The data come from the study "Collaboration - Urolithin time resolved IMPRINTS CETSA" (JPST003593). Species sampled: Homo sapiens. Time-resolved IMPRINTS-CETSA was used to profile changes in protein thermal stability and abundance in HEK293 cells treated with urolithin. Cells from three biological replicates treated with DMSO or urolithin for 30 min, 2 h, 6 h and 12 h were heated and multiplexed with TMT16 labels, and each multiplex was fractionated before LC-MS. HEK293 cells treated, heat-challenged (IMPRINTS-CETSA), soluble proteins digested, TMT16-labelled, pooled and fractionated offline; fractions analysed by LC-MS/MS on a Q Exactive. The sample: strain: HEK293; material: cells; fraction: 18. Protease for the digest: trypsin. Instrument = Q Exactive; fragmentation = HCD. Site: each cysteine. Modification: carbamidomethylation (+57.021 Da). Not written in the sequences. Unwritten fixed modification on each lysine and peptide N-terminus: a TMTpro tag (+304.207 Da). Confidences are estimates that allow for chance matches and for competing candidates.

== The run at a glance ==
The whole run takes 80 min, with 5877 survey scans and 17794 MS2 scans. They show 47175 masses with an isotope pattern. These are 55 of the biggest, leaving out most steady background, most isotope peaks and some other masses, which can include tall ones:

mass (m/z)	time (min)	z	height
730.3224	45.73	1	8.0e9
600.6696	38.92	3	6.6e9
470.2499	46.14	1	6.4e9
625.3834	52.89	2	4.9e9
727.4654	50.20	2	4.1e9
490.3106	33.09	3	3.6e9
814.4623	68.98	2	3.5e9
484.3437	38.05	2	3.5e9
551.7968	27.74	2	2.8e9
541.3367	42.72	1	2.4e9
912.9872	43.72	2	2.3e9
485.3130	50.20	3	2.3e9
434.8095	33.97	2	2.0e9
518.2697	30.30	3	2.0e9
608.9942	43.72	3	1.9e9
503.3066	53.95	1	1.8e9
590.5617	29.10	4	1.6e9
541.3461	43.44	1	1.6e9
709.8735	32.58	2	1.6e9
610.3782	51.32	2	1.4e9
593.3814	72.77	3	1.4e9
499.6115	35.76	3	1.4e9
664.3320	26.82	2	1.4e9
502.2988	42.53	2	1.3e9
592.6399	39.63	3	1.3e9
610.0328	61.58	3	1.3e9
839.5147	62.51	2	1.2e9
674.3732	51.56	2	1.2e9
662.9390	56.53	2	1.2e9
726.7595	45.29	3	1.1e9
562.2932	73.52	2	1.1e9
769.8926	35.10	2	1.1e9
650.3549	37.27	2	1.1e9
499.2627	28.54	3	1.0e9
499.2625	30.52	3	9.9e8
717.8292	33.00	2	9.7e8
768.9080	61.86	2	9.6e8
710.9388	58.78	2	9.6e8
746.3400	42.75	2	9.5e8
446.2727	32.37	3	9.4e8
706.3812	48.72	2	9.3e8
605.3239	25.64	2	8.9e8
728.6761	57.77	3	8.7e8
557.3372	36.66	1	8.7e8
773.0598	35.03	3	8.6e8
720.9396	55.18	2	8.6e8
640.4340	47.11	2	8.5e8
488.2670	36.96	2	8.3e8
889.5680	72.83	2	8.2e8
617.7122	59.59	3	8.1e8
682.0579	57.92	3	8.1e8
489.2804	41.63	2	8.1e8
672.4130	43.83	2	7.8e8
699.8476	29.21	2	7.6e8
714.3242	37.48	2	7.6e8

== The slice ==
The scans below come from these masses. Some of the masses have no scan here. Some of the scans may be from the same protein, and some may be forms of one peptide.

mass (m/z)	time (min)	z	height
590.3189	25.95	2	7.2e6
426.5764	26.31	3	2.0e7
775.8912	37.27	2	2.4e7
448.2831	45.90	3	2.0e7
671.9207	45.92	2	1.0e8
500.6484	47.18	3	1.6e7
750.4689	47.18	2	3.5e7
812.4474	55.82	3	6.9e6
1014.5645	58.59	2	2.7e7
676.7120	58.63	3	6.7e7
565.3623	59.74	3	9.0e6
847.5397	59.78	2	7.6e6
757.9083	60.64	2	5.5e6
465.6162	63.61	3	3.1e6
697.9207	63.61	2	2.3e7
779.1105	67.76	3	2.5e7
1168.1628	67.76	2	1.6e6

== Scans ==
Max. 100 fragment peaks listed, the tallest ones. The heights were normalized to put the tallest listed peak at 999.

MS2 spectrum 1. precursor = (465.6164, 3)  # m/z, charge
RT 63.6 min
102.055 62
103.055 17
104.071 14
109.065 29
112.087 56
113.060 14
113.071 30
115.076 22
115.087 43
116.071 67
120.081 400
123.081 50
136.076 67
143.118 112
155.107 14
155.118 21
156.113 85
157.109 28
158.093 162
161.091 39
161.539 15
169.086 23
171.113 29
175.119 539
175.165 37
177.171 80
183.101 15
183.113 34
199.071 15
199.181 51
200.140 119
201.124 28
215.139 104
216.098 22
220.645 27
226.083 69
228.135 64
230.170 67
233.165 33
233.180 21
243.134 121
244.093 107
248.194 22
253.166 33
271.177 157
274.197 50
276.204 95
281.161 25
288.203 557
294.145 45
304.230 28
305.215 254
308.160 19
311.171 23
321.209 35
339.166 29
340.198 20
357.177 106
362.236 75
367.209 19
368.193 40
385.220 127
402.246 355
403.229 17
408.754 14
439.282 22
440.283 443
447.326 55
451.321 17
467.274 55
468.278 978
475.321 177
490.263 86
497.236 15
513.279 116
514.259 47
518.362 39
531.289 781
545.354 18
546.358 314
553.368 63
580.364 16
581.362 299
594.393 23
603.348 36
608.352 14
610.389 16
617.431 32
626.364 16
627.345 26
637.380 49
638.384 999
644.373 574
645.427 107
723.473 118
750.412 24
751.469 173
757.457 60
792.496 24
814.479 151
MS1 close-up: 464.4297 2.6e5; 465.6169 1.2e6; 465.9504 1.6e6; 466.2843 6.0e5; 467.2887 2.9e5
Assignment: YLGLLENLR
Estimated probability: 0.99
Lower-ranked matches: none close
From: Unconventional myosin-Ic (MYO1C, O00159)
Marked peaks: 638.384: b3+, 468.278: b1+, 531.289: y4+, 644.373: y5+, 288.203: y2+, 175.119: y1+, 440.283: a1+, 402.246: y3+, 581.362: b2+, 305.215: cleaved tag, 751.469: b4+, 158.093: y1-NH3+, 271.177: y2-NH3+, 814.479: y7+, 385.220: y3-NH3+, 243.134: internal LE, 200.140: internal NL-CO, 723.473: a4+, 513.279: y4-H2O+, 143.118: internal LG-CO, 244.093: internal EN, 357.177: internal LEN, 215.139: internal LE-CO, 226.083: internal EN-H2O, 136.076: immonium Y, 228.135: internal NL, 553.368: a2+, 102.055: immonium E, 757.457: y6+, 112.087: immonium R-NH3, 514.259: y4-NH3+, 171.113: internal LG, 339.166: internal LEN-H2O, 157.109: y1-H2O+, 627.345: y5-NH3+, 216.098: internal EN-CO, 610.389: a3+, 626.364: y5-H2O+

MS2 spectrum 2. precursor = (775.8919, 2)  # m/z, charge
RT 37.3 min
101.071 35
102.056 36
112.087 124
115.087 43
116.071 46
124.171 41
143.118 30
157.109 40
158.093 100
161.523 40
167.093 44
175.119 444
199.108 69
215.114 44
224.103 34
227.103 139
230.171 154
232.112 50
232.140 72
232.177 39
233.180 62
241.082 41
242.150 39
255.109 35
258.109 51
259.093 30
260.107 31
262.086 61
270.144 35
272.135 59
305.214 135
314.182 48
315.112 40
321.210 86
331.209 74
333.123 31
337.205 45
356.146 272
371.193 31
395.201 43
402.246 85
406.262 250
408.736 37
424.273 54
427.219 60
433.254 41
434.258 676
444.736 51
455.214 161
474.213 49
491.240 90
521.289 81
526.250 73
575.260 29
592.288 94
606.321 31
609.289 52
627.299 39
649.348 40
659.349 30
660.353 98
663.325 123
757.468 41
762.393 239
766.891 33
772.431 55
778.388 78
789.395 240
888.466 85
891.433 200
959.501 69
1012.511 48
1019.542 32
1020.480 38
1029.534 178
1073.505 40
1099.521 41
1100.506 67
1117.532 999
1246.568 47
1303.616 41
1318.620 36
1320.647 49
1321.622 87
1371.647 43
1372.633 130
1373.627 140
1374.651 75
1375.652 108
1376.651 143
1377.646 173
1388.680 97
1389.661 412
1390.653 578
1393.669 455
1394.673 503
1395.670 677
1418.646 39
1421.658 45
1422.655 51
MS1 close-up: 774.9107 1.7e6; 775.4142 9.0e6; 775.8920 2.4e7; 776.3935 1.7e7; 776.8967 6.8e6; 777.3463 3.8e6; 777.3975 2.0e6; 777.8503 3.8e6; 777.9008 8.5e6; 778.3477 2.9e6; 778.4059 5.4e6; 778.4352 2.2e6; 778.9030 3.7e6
Assignment: EPEEVATCVGR
Estimated probability: 0.99
Lower-ranked matches: none close
From: Cell surface glycoprotein MUC18 (MCAM, P43121)
Marked peaks: 1117.532: y10+, 434.258: b1+, 175.119: y1+, 356.146: internal PEE, 406.262: a1+, 789.395: b4+, 762.393: y7+, 891.433: y8+, 455.214: internal PEEV, 305.214: cleaved tag, 112.087: immonium R-NH3, 663.325: y6+, 158.093: y1-NH3+, 660.353: b3+, 592.288: y5+, 491.240: y4+, 888.466: b5+, 331.209: y3+, 526.250: internal PEEVA, 232.140: y2+, 959.501: b6+, 1100.506: y10-NH3+, 474.213: y4-NH3+, 314.182: y3-NH3+, 215.114: y2-NH3+, 1099.521: y10-H2O+, 315.112: internal ATC-H2O, 157.109: y1-H2O+, 627.299: internal PEEVAT, 1020.480: y9+, 102.056: immonium E, 766.891: p-H2O++, 333.123: internal ATC, 575.260: y5-NH3+

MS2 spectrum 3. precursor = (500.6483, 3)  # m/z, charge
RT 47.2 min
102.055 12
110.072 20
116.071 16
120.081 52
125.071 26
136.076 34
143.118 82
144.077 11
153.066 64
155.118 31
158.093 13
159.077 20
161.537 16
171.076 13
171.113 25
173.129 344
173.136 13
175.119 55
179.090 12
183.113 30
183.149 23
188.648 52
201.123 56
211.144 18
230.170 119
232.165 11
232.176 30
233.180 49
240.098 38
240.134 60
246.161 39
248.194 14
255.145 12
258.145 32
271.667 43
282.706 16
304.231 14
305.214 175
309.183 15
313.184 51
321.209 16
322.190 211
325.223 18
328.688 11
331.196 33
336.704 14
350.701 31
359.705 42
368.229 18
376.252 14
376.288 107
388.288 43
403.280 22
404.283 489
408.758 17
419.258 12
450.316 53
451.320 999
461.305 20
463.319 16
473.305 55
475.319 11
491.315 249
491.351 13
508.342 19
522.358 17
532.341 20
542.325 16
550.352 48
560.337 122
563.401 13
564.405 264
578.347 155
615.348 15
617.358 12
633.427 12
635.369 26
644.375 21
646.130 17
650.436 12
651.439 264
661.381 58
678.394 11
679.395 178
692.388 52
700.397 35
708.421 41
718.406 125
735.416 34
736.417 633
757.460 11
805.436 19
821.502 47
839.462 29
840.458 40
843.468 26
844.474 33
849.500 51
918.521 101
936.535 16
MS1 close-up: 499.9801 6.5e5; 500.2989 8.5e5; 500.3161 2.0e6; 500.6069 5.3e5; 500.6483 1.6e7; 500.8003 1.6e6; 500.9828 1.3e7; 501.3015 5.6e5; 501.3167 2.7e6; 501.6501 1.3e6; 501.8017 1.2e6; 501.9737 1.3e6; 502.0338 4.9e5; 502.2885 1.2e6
Assignment: VSSTGLSLK
Estimated probability: 0.99
Lower-ranked matches: none close
From: Alpha-internexin (INA, Q16352)
Marked peaks: 451.320: y1+, 736.417: b5+, 404.283: b1+, 173.129: internal LS-CO, 564.405: y2+, 651.439: y3+, 491.315: b2+, 679.395: b4+, 305.214: cleaved tag, 578.347: b3+, 718.406: b5-H2O+, 560.337: b3-H2O+, 376.288: a1+, 918.521: b7-H2O+, 143.118: internal GL-CO, 240.134: internal GLS-H2O, 661.381: b4-H2O+, 201.123: internal LS, 473.305: b2-H2O+, 849.500: b6+, 550.352: a3+, 821.502: a6+, 708.421: a5+, 258.145: internal GLS, 183.113: internal LS-H2O, 171.113: internal GL, 159.077: internal TG, 936.535: b7+, 282.706: y2++, 463.319: a2+, 633.427: y3-H2O+

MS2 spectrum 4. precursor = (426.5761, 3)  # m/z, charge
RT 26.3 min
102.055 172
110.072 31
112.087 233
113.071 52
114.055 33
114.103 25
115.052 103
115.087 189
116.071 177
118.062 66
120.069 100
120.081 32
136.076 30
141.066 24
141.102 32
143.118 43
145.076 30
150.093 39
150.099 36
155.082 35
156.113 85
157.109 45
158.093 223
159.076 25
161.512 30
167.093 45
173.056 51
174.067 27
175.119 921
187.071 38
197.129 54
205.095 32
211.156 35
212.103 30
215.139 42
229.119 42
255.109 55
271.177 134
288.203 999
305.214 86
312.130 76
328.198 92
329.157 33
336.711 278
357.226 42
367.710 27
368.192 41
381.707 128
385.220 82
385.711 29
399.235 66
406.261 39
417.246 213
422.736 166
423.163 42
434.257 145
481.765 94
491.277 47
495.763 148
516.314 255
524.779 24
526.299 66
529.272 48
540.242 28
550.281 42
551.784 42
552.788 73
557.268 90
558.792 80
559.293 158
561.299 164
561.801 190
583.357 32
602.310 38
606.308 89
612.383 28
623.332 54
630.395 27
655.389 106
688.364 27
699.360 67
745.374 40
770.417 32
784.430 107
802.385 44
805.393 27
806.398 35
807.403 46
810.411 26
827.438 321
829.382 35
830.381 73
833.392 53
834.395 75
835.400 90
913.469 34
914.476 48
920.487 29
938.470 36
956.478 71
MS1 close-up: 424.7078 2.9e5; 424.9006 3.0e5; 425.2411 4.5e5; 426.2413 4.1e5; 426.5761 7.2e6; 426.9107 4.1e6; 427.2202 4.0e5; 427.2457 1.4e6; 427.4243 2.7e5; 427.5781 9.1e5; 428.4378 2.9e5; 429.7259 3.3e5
Assignment: EGDRVEIR
Estimated probability: 0.99
Lower-ranked matches: none close
From: Cell surface glycoprotein MUC18 (MCAM, P43121)
Marked peaks: 288.203: y2+, 175.119: y1+, 827.438: y7-NH3+, 336.711: y5++, 516.314: y4+, 112.087: immonium R-NH3, 158.093: y1-NH3+, 417.246: y3+, 102.055: immonium E, 422.736: y7++, 495.763: b6++, 434.257: b1+, 271.177: y2-NH3+, 381.707: b4++, 655.389: y5-NH3+, 328.198: y5-NH3++, 606.308: b3+, 305.214: cleaved tag, 385.220: y6-H2O++, 399.235: y3-H2O+, 173.056: internal GD, 491.277: b2+, 157.109: y1-H2O+, 229.119: internal VE, 745.374: b4-NH3+, 406.261: a1+, 329.157: internal GDR, 770.417: y6-NH3+, 385.711: y6-NH3++

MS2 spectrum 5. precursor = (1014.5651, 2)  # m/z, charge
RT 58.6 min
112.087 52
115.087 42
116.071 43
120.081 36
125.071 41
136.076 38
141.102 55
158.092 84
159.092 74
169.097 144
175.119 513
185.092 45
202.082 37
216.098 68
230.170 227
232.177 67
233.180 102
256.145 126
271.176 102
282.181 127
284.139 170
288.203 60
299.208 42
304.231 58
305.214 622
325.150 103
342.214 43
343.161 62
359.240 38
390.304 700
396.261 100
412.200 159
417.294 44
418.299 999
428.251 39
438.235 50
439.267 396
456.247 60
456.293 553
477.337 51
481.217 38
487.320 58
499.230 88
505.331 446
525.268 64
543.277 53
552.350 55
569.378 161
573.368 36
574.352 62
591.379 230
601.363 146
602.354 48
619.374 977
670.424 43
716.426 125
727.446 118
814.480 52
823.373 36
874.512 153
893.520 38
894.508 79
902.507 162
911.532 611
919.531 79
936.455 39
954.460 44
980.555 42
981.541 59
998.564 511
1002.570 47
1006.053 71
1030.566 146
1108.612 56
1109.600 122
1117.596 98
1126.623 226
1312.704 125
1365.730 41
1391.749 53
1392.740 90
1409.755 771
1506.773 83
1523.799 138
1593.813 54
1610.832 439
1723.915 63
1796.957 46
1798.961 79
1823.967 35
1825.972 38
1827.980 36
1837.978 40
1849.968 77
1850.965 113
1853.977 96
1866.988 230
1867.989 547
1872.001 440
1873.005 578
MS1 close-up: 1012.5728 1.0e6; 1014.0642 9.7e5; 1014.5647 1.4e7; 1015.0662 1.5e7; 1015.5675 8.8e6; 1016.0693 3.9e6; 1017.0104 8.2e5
Assignment: ISNPWQSPSGTLPALR
Estimated probability: 0.99
Lower-ranked matches: none close
From: Metaxin-1 (MTX1, Q13505)
Marked peaks: 418.299: b1+, 619.374: b3+, 1409.755: y13+, 390.304: a1+, 305.214: cleaved tag, 911.532: y9+, 456.293: y4+, 175.119: y1+, 998.564: y10+, 505.331: b2+, 1610.832: y15+, 439.267: y4-NH3+, 591.379: a3+, 1126.623: y11+, 284.139: internal PW, 902.507: b5+, 569.378: y5+, 412.200: internal PWQ, 874.512: a5+, 601.363: b3-H2O+, 1030.566: b6+, 169.097: internal PA, 1523.799: y14+, 282.181: internal LPA, 256.145: internal PW-CO, 1312.704: y12+, 716.426: b4+, 1109.600: y11-NH3+, 727.446: y7+, 271.176: y2-NH3+, 1117.596: b7+, 1392.740: y13-NH3+, 499.230: internal PWQS, 158.092: y1-NH3+, 1506.773: y14-NH3+, 894.508: y9-NH3+, 159.092: immonium W, 1006.053: p-NH3++, 216.098: internal QS, 343.161: internal PSGT, 456.247: internal PSGTL, 288.203: y2+, 981.541: y10-NH3+, 487.320: b2-H2O+, 1108.612: y11-H2O+, 141.102: internal PA-CO, 552.350: y5-NH3+, 1593.813: y15-NH3+, 1391.749: y13-H2O+, 112.087: immonium R-NH3, 814.480: y8+, 477.337: a2+, 1002.570: a6+, 185.092: internal SP, 670.424: y6+, 342.214: y3-NH3+, 980.555: y10-H2O+, 893.520: y9-H2O+, 359.240: y3+, 202.082: internal SN

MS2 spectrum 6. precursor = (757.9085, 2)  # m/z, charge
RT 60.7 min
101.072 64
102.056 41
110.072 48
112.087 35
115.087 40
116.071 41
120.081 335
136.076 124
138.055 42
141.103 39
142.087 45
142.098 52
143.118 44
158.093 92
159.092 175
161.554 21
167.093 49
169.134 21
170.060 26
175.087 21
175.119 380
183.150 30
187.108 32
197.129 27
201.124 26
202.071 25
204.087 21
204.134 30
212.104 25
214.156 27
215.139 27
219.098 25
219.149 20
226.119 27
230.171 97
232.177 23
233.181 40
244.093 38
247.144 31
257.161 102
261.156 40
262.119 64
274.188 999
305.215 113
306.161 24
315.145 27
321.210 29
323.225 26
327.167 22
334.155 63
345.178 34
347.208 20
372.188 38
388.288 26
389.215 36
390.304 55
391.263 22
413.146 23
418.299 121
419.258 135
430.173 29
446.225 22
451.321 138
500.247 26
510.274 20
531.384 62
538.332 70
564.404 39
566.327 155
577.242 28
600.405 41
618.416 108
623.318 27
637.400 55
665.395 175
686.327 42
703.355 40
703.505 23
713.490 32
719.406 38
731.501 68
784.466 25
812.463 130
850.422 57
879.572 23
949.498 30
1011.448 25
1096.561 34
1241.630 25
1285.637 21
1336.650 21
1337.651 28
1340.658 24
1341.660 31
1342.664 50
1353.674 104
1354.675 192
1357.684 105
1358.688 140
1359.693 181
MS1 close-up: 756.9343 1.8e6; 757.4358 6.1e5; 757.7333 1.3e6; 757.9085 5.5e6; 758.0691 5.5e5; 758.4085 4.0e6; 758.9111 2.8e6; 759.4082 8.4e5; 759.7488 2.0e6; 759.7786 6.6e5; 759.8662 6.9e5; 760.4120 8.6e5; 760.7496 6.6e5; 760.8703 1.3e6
Assignment: NFVFWQDVR
Estimated probability: 0.99
Lower-ranked matches: none close
From: Oxysterol-binding protein-related protein 3 (OSBPL3, Q9H4L5)
Marked peaks: 274.188: y2+, 175.119: y1+, 120.081: immonium F, 159.092: immonium W, 665.395: b3+, 566.327: b2+, 419.258: b1+, 812.463: b4+, 305.215: cleaved tag, 257.161: y2-NH3+, 158.093: y1-NH3+, 538.332: a2+, 101.072: immonium Q, 334.155: internal FW, 850.422: y6+, 637.400: a3+, 686.327: y5-NH3+, 703.355: y5+, 372.188: y3-NH3+, 244.093: internal QD, 389.215: y3+, 112.087: immonium R-NH3, 1096.561: y8+, 247.144: internal FV, 949.498: y7+, 430.173: internal WQD, 577.242: internal FWQD, 315.145: internal WQ, 500.247: y4-NH3+, 1241.630: b7+, 784.466: a4+, 306.161: internal FW-CO, 391.263: a1+, 219.149: internal FV-CO

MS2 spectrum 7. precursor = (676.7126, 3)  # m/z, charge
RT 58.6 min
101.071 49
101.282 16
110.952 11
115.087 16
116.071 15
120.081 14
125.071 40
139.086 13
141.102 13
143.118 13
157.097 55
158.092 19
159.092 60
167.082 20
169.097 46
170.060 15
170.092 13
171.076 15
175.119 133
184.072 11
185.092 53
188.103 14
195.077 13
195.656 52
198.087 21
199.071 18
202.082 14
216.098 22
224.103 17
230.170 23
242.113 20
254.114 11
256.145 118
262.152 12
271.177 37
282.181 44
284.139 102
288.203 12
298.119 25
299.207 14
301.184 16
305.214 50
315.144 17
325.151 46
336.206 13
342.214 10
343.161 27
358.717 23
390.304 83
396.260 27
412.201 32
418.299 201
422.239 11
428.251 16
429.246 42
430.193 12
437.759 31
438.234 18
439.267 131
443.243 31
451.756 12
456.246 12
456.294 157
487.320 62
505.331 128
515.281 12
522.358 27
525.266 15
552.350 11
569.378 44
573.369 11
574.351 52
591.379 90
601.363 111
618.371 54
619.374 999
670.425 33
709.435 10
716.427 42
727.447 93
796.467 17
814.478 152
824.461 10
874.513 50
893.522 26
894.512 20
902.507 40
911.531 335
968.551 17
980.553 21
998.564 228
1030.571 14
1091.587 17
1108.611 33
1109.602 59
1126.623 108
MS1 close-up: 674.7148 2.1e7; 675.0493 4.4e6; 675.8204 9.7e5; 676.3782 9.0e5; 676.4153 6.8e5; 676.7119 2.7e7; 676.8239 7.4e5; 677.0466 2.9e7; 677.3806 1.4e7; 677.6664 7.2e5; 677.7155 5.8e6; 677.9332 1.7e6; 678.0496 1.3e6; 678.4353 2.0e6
The same neutral mass as scan 5, at another charge and at about the same time. The peaks in common include scan 5's y4+, y5+, y6+, y7+, y8+, y9+, y10+ and y11+.
Assignment: ISNPWQSPSGTLPALR
Estimated probability: 0.99
Lower-ranked matches: none close
From: Metaxin-1 (MTX1, Q13505)
Marked peaks: 619.374: b3+, 911.531: y9+, 998.564: y10+, 418.299: b1+, 456.294: y4+, 814.478: y8+, 175.119: y1+, 439.267: y4-NH3+, 505.331: b2+, 256.145: internal PW-CO, 601.363: b3-H2O+, 1126.623: y11+, 284.139: internal PW, 727.447: y7+, 591.379: a3+, 390.304: a1+, 487.320: b2-H2O+, 159.092: immonium W, 1109.602: y11-NH3+, 157.097: internal SP-CO, 185.092: internal SP, 305.214: cleaved tag, 874.513: a5+, 101.071: immonium Q, 169.097: internal PA, 282.181: internal LPA, 569.378: y5+, 716.427: b4+, 902.507: b5+, 271.177: y2-NH3+, 1108.611: y11-H2O+, 670.425: y6+, 412.201: internal PWQ, 343.161: internal PSGT, 893.522: y9-H2O+, 216.098: internal QS, 980.553: y10-H2O+, 198.087: internal QS-H2O, 242.113: internal PSG, 167.082: internal SP-H2O, 894.512: y9-NH3+, 158.092: y1-NH3+, 224.103: internal PSG-H2O, 796.467: y8-H2O+, 315.144: internal WQ, 202.082: internal SN, 188.103: internal QS-CO, 1030.571: b6+, 141.102: internal PA-CO, 288.203: y2+, 456.246: internal PSGTL, 184.072: internal SN-H2O, 552.350: y5-NH3+, 709.435: y7-H2O+, 342.214: y3-NH3+

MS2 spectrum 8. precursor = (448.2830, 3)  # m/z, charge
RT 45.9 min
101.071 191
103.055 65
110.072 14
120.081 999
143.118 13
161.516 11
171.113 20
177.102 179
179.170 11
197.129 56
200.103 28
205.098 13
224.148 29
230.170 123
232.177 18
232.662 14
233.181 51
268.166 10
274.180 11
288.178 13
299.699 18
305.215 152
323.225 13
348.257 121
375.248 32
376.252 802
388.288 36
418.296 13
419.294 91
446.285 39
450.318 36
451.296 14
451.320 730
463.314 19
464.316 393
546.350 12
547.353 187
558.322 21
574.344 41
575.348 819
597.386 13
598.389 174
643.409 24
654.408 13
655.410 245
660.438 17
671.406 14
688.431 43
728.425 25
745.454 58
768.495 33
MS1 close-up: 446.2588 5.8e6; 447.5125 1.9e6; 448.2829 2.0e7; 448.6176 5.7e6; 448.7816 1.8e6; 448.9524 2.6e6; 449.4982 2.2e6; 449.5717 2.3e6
Assignment: AAQLGFK
Estimated probability: 0.99
Lower-ranked matches: none close
From: Dihydrolipoyl dehydrogenase, mitochondrial (DLD, P09622)
Marked peaks: 120.081: immonium F, 575.348: b3+, 376.252: b1+, 451.320: y1+, 655.410: y3+, 101.071: immonium Q, 547.353: a3+, 177.102: internal GF-CO, 598.389: y2+, 305.215: cleaved tag, 348.257: a1+, 419.294: a2+, 745.454: b5+, 688.431: b4+, 768.495: y4+, 200.103: internal AQ, 728.425: b5-NH3+, 558.322: b3-NH3+, 171.113: internal LG, 299.699: y2++, 660.438: a4+, 671.406: b4-NH3+, 143.118: internal LG-CO, 205.098: internal GF

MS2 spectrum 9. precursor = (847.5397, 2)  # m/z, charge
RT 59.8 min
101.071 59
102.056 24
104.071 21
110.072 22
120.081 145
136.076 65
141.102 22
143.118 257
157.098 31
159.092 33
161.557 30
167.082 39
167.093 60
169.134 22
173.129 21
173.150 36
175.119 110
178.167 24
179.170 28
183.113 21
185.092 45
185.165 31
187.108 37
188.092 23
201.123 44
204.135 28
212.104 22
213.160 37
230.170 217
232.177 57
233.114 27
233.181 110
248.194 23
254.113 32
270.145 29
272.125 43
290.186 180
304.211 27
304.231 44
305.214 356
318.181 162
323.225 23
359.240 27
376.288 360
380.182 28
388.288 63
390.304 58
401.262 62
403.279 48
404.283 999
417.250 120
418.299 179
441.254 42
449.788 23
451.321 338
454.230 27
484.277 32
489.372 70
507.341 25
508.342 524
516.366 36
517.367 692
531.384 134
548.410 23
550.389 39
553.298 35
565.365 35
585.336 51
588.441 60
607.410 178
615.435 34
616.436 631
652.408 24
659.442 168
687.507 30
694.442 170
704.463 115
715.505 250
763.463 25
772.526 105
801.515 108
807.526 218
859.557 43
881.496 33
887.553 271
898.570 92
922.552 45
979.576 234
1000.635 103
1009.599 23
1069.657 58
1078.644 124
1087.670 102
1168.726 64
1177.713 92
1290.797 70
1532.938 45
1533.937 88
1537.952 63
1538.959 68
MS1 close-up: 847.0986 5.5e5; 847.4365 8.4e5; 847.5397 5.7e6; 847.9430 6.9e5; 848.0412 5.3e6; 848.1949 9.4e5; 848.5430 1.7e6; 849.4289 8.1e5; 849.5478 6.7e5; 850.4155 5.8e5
Assignment: VIVVGDLSVGK
Estimated probability: 0.99
Lower-ranked matches: none close
From: Ras-related protein Rab-34 (RAB34, Q9BZG1)
Marked peaks: 404.283: b1+, 517.367: b2+, 616.436: b3+, 508.342: y2+, 376.288: a1+, 305.214: cleaved tag, 451.321: y1+, 887.553: b6+, 715.505: b4+, 979.576: y7+, 807.526: y5+, 607.410: y3+, 694.442: y4+, 1078.644: y8+, 772.526: b5+, 1000.635: b7+, 1087.670: b8+, 1177.713: y9+, 489.372: a2+, 1290.797: y10+, 1168.726: b9-H2O+, 588.441: a3+, 1069.657: b8-H2O+, 922.552: y6+, 201.123: internal LS, 272.125: internal VGD, 859.557: a6+, 187.108: internal SV, 213.160: internal IV, 157.098: internal VG, 185.165: internal IV-CO, 687.507: a4+, 183.113: internal LS-H2O, 173.129: internal LS-CO

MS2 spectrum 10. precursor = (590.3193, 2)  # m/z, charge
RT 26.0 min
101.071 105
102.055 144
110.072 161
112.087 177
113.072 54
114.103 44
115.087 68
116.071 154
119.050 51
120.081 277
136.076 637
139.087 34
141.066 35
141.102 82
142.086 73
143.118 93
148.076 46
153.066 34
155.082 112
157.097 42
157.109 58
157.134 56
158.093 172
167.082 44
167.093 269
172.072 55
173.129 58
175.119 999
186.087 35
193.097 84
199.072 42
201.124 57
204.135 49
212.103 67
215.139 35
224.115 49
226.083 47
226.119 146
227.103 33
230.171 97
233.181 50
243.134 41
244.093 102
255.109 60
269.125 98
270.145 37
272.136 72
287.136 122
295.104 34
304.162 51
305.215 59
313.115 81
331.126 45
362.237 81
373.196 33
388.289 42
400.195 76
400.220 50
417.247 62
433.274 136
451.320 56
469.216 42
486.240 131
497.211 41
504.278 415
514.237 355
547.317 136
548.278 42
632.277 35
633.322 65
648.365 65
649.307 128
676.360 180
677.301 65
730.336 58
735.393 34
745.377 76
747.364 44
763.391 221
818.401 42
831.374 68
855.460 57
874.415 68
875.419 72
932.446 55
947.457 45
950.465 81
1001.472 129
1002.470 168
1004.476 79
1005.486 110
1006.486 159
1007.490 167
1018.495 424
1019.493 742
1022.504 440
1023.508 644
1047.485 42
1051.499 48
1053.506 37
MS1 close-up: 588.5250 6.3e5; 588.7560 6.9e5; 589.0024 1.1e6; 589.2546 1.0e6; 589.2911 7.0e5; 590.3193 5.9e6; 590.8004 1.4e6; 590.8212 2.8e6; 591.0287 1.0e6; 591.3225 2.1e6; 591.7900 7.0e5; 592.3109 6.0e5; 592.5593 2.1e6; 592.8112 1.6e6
Assignment: GANESLER
Estimated probability: 0.99
Lower-ranked matches: none close
From: Alpha-internexin (INA, Q16352)
Marked peaks: 175.119: y1+, 504.278: y4+, 763.391: b5+, 676.360: b4+, 112.087: immonium R-NH3, 158.093: y1-NH3+, 102.055: immonium E, 433.274: b2+, 547.317: b3+, 287.136: y2-NH3+, 313.115: internal NES-H2O, 362.237: b1+, 745.377: b5-H2O+, 633.322: y5+, 648.365: a4+, 417.247: y3+, 305.215: cleaved tag, 730.336: y6-NH3+, 157.109: y1-H2O+, 304.162: y2+, 400.220: y3-NH3+, 331.126: internal NES, 747.364: y6+, 818.401: y7+, 735.393: a5+

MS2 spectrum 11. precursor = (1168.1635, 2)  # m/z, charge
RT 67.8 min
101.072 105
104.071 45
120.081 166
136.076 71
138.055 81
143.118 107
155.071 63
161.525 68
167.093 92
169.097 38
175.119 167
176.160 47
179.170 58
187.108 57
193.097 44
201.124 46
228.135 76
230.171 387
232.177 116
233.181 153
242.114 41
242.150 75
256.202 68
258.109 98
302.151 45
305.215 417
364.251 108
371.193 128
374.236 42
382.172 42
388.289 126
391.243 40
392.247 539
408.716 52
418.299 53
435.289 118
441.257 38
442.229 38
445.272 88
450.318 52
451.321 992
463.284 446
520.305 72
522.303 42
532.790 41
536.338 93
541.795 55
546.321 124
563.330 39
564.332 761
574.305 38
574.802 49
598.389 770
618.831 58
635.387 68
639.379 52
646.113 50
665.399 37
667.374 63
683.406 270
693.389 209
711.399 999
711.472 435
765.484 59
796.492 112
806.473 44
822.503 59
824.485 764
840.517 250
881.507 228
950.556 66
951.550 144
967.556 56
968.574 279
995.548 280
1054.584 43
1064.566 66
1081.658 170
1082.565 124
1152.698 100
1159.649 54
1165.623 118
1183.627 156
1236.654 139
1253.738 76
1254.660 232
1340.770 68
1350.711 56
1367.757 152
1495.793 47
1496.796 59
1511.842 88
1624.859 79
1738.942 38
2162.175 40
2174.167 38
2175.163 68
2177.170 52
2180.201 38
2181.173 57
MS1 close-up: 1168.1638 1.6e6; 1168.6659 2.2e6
Assignment: SATFIGNSTAIQELFK
Estimated probability: 0.99
Lower-ranked matches: none close
From: Tubulin beta-4B chain (TUBB4B, P68371) (or a close relative)
Marked peaks: 711.399: b4+, 451.321: y1+, 598.389: y2+, 824.485: b5+, 564.332: b3+, 392.247: b1+, 463.284: b2+, 711.472: y3+, 305.215: cleaved tag, 995.548: b7+, 968.574: y5+, 683.406: a4+, 840.517: y4+, 1254.660: b10+, 881.507: b6+, 693.389: b4-H2O+, 1081.658: y6+, 120.081: immonium F, 1183.627: b9+, 1367.757: b11+, 951.550: y5-NH3+, 1236.654: b10-H2O+, 371.193: internal IQE, 546.321: b3-H2O+, 435.289: a2+, 1165.623: b9-H2O+, 796.492: a5+, 364.251: a1+, 101.072: immonium Q, 1152.698: y7+, 258.109: internal QE, 536.338: a3+, 1511.842: y11+, 445.272: b2-H2O+, 1624.859: b13+, 1253.738: y8+, 242.150: internal IQ, 1340.770: y9+, 1064.566: b8-H2O+, 950.556: y5-H2O+, 822.503: y4-H2O+, 967.556: a7+, 1350.711: b11-NH3+, 1159.649: p-NH3++, 806.473: b5-H2O+, 442.229: internal AIQE

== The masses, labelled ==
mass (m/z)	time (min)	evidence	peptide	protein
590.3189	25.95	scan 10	GANESLER	INA
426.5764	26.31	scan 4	EGDRVEIR	MCAM
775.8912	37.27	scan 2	EPEEVATCVGR	MCAM
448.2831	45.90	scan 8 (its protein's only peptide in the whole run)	AAQLGFK	DLD (rests on one peptide)
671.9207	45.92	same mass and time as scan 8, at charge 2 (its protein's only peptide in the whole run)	AAQLGFK	DLD (rests on one peptide)
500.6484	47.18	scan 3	VSSTGLSLK	INA
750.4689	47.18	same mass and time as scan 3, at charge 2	VSSTGLSLK	INA
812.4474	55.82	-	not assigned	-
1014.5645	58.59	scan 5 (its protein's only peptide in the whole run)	ISNPWQSPSGTLPALR	MTX1 (rests on one peptide)
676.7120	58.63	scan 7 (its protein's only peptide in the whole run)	ISNPWQSPSGTLPALR	MTX1 (rests on one peptide)
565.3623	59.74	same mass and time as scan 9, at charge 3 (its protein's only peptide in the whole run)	VIVVGDLSVGK	RAB34 (rests on one peptide)
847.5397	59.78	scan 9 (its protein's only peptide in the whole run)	VIVVGDLSVGK	RAB34 (rests on one peptide)
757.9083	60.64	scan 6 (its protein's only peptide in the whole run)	NFVFWQDVR	OSBPL3 (rests on one peptide)
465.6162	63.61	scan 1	YLGLLENLR	MYO1C
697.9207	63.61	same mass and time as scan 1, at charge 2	YLGLLENLR	MYO1C
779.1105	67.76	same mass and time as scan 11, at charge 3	SATFIGNSTAIQELFK	TUBB4B (or a close relative)
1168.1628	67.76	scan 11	SATFIGNSTAIQELFK	TUBB4B (or a close relative)

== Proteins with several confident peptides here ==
- Scans 2 and 4: 2 peptides of Cell surface glycoprotein MUC18 (MCAM, P43121). These scans cover residues 154-164 and 264-271 of its 646 residues.
- Scans 3 and 10: 2 peptides of Alpha-internexin (INA, Q16352). These scans cover residues 331-338 and 439-447 of its 499 residues.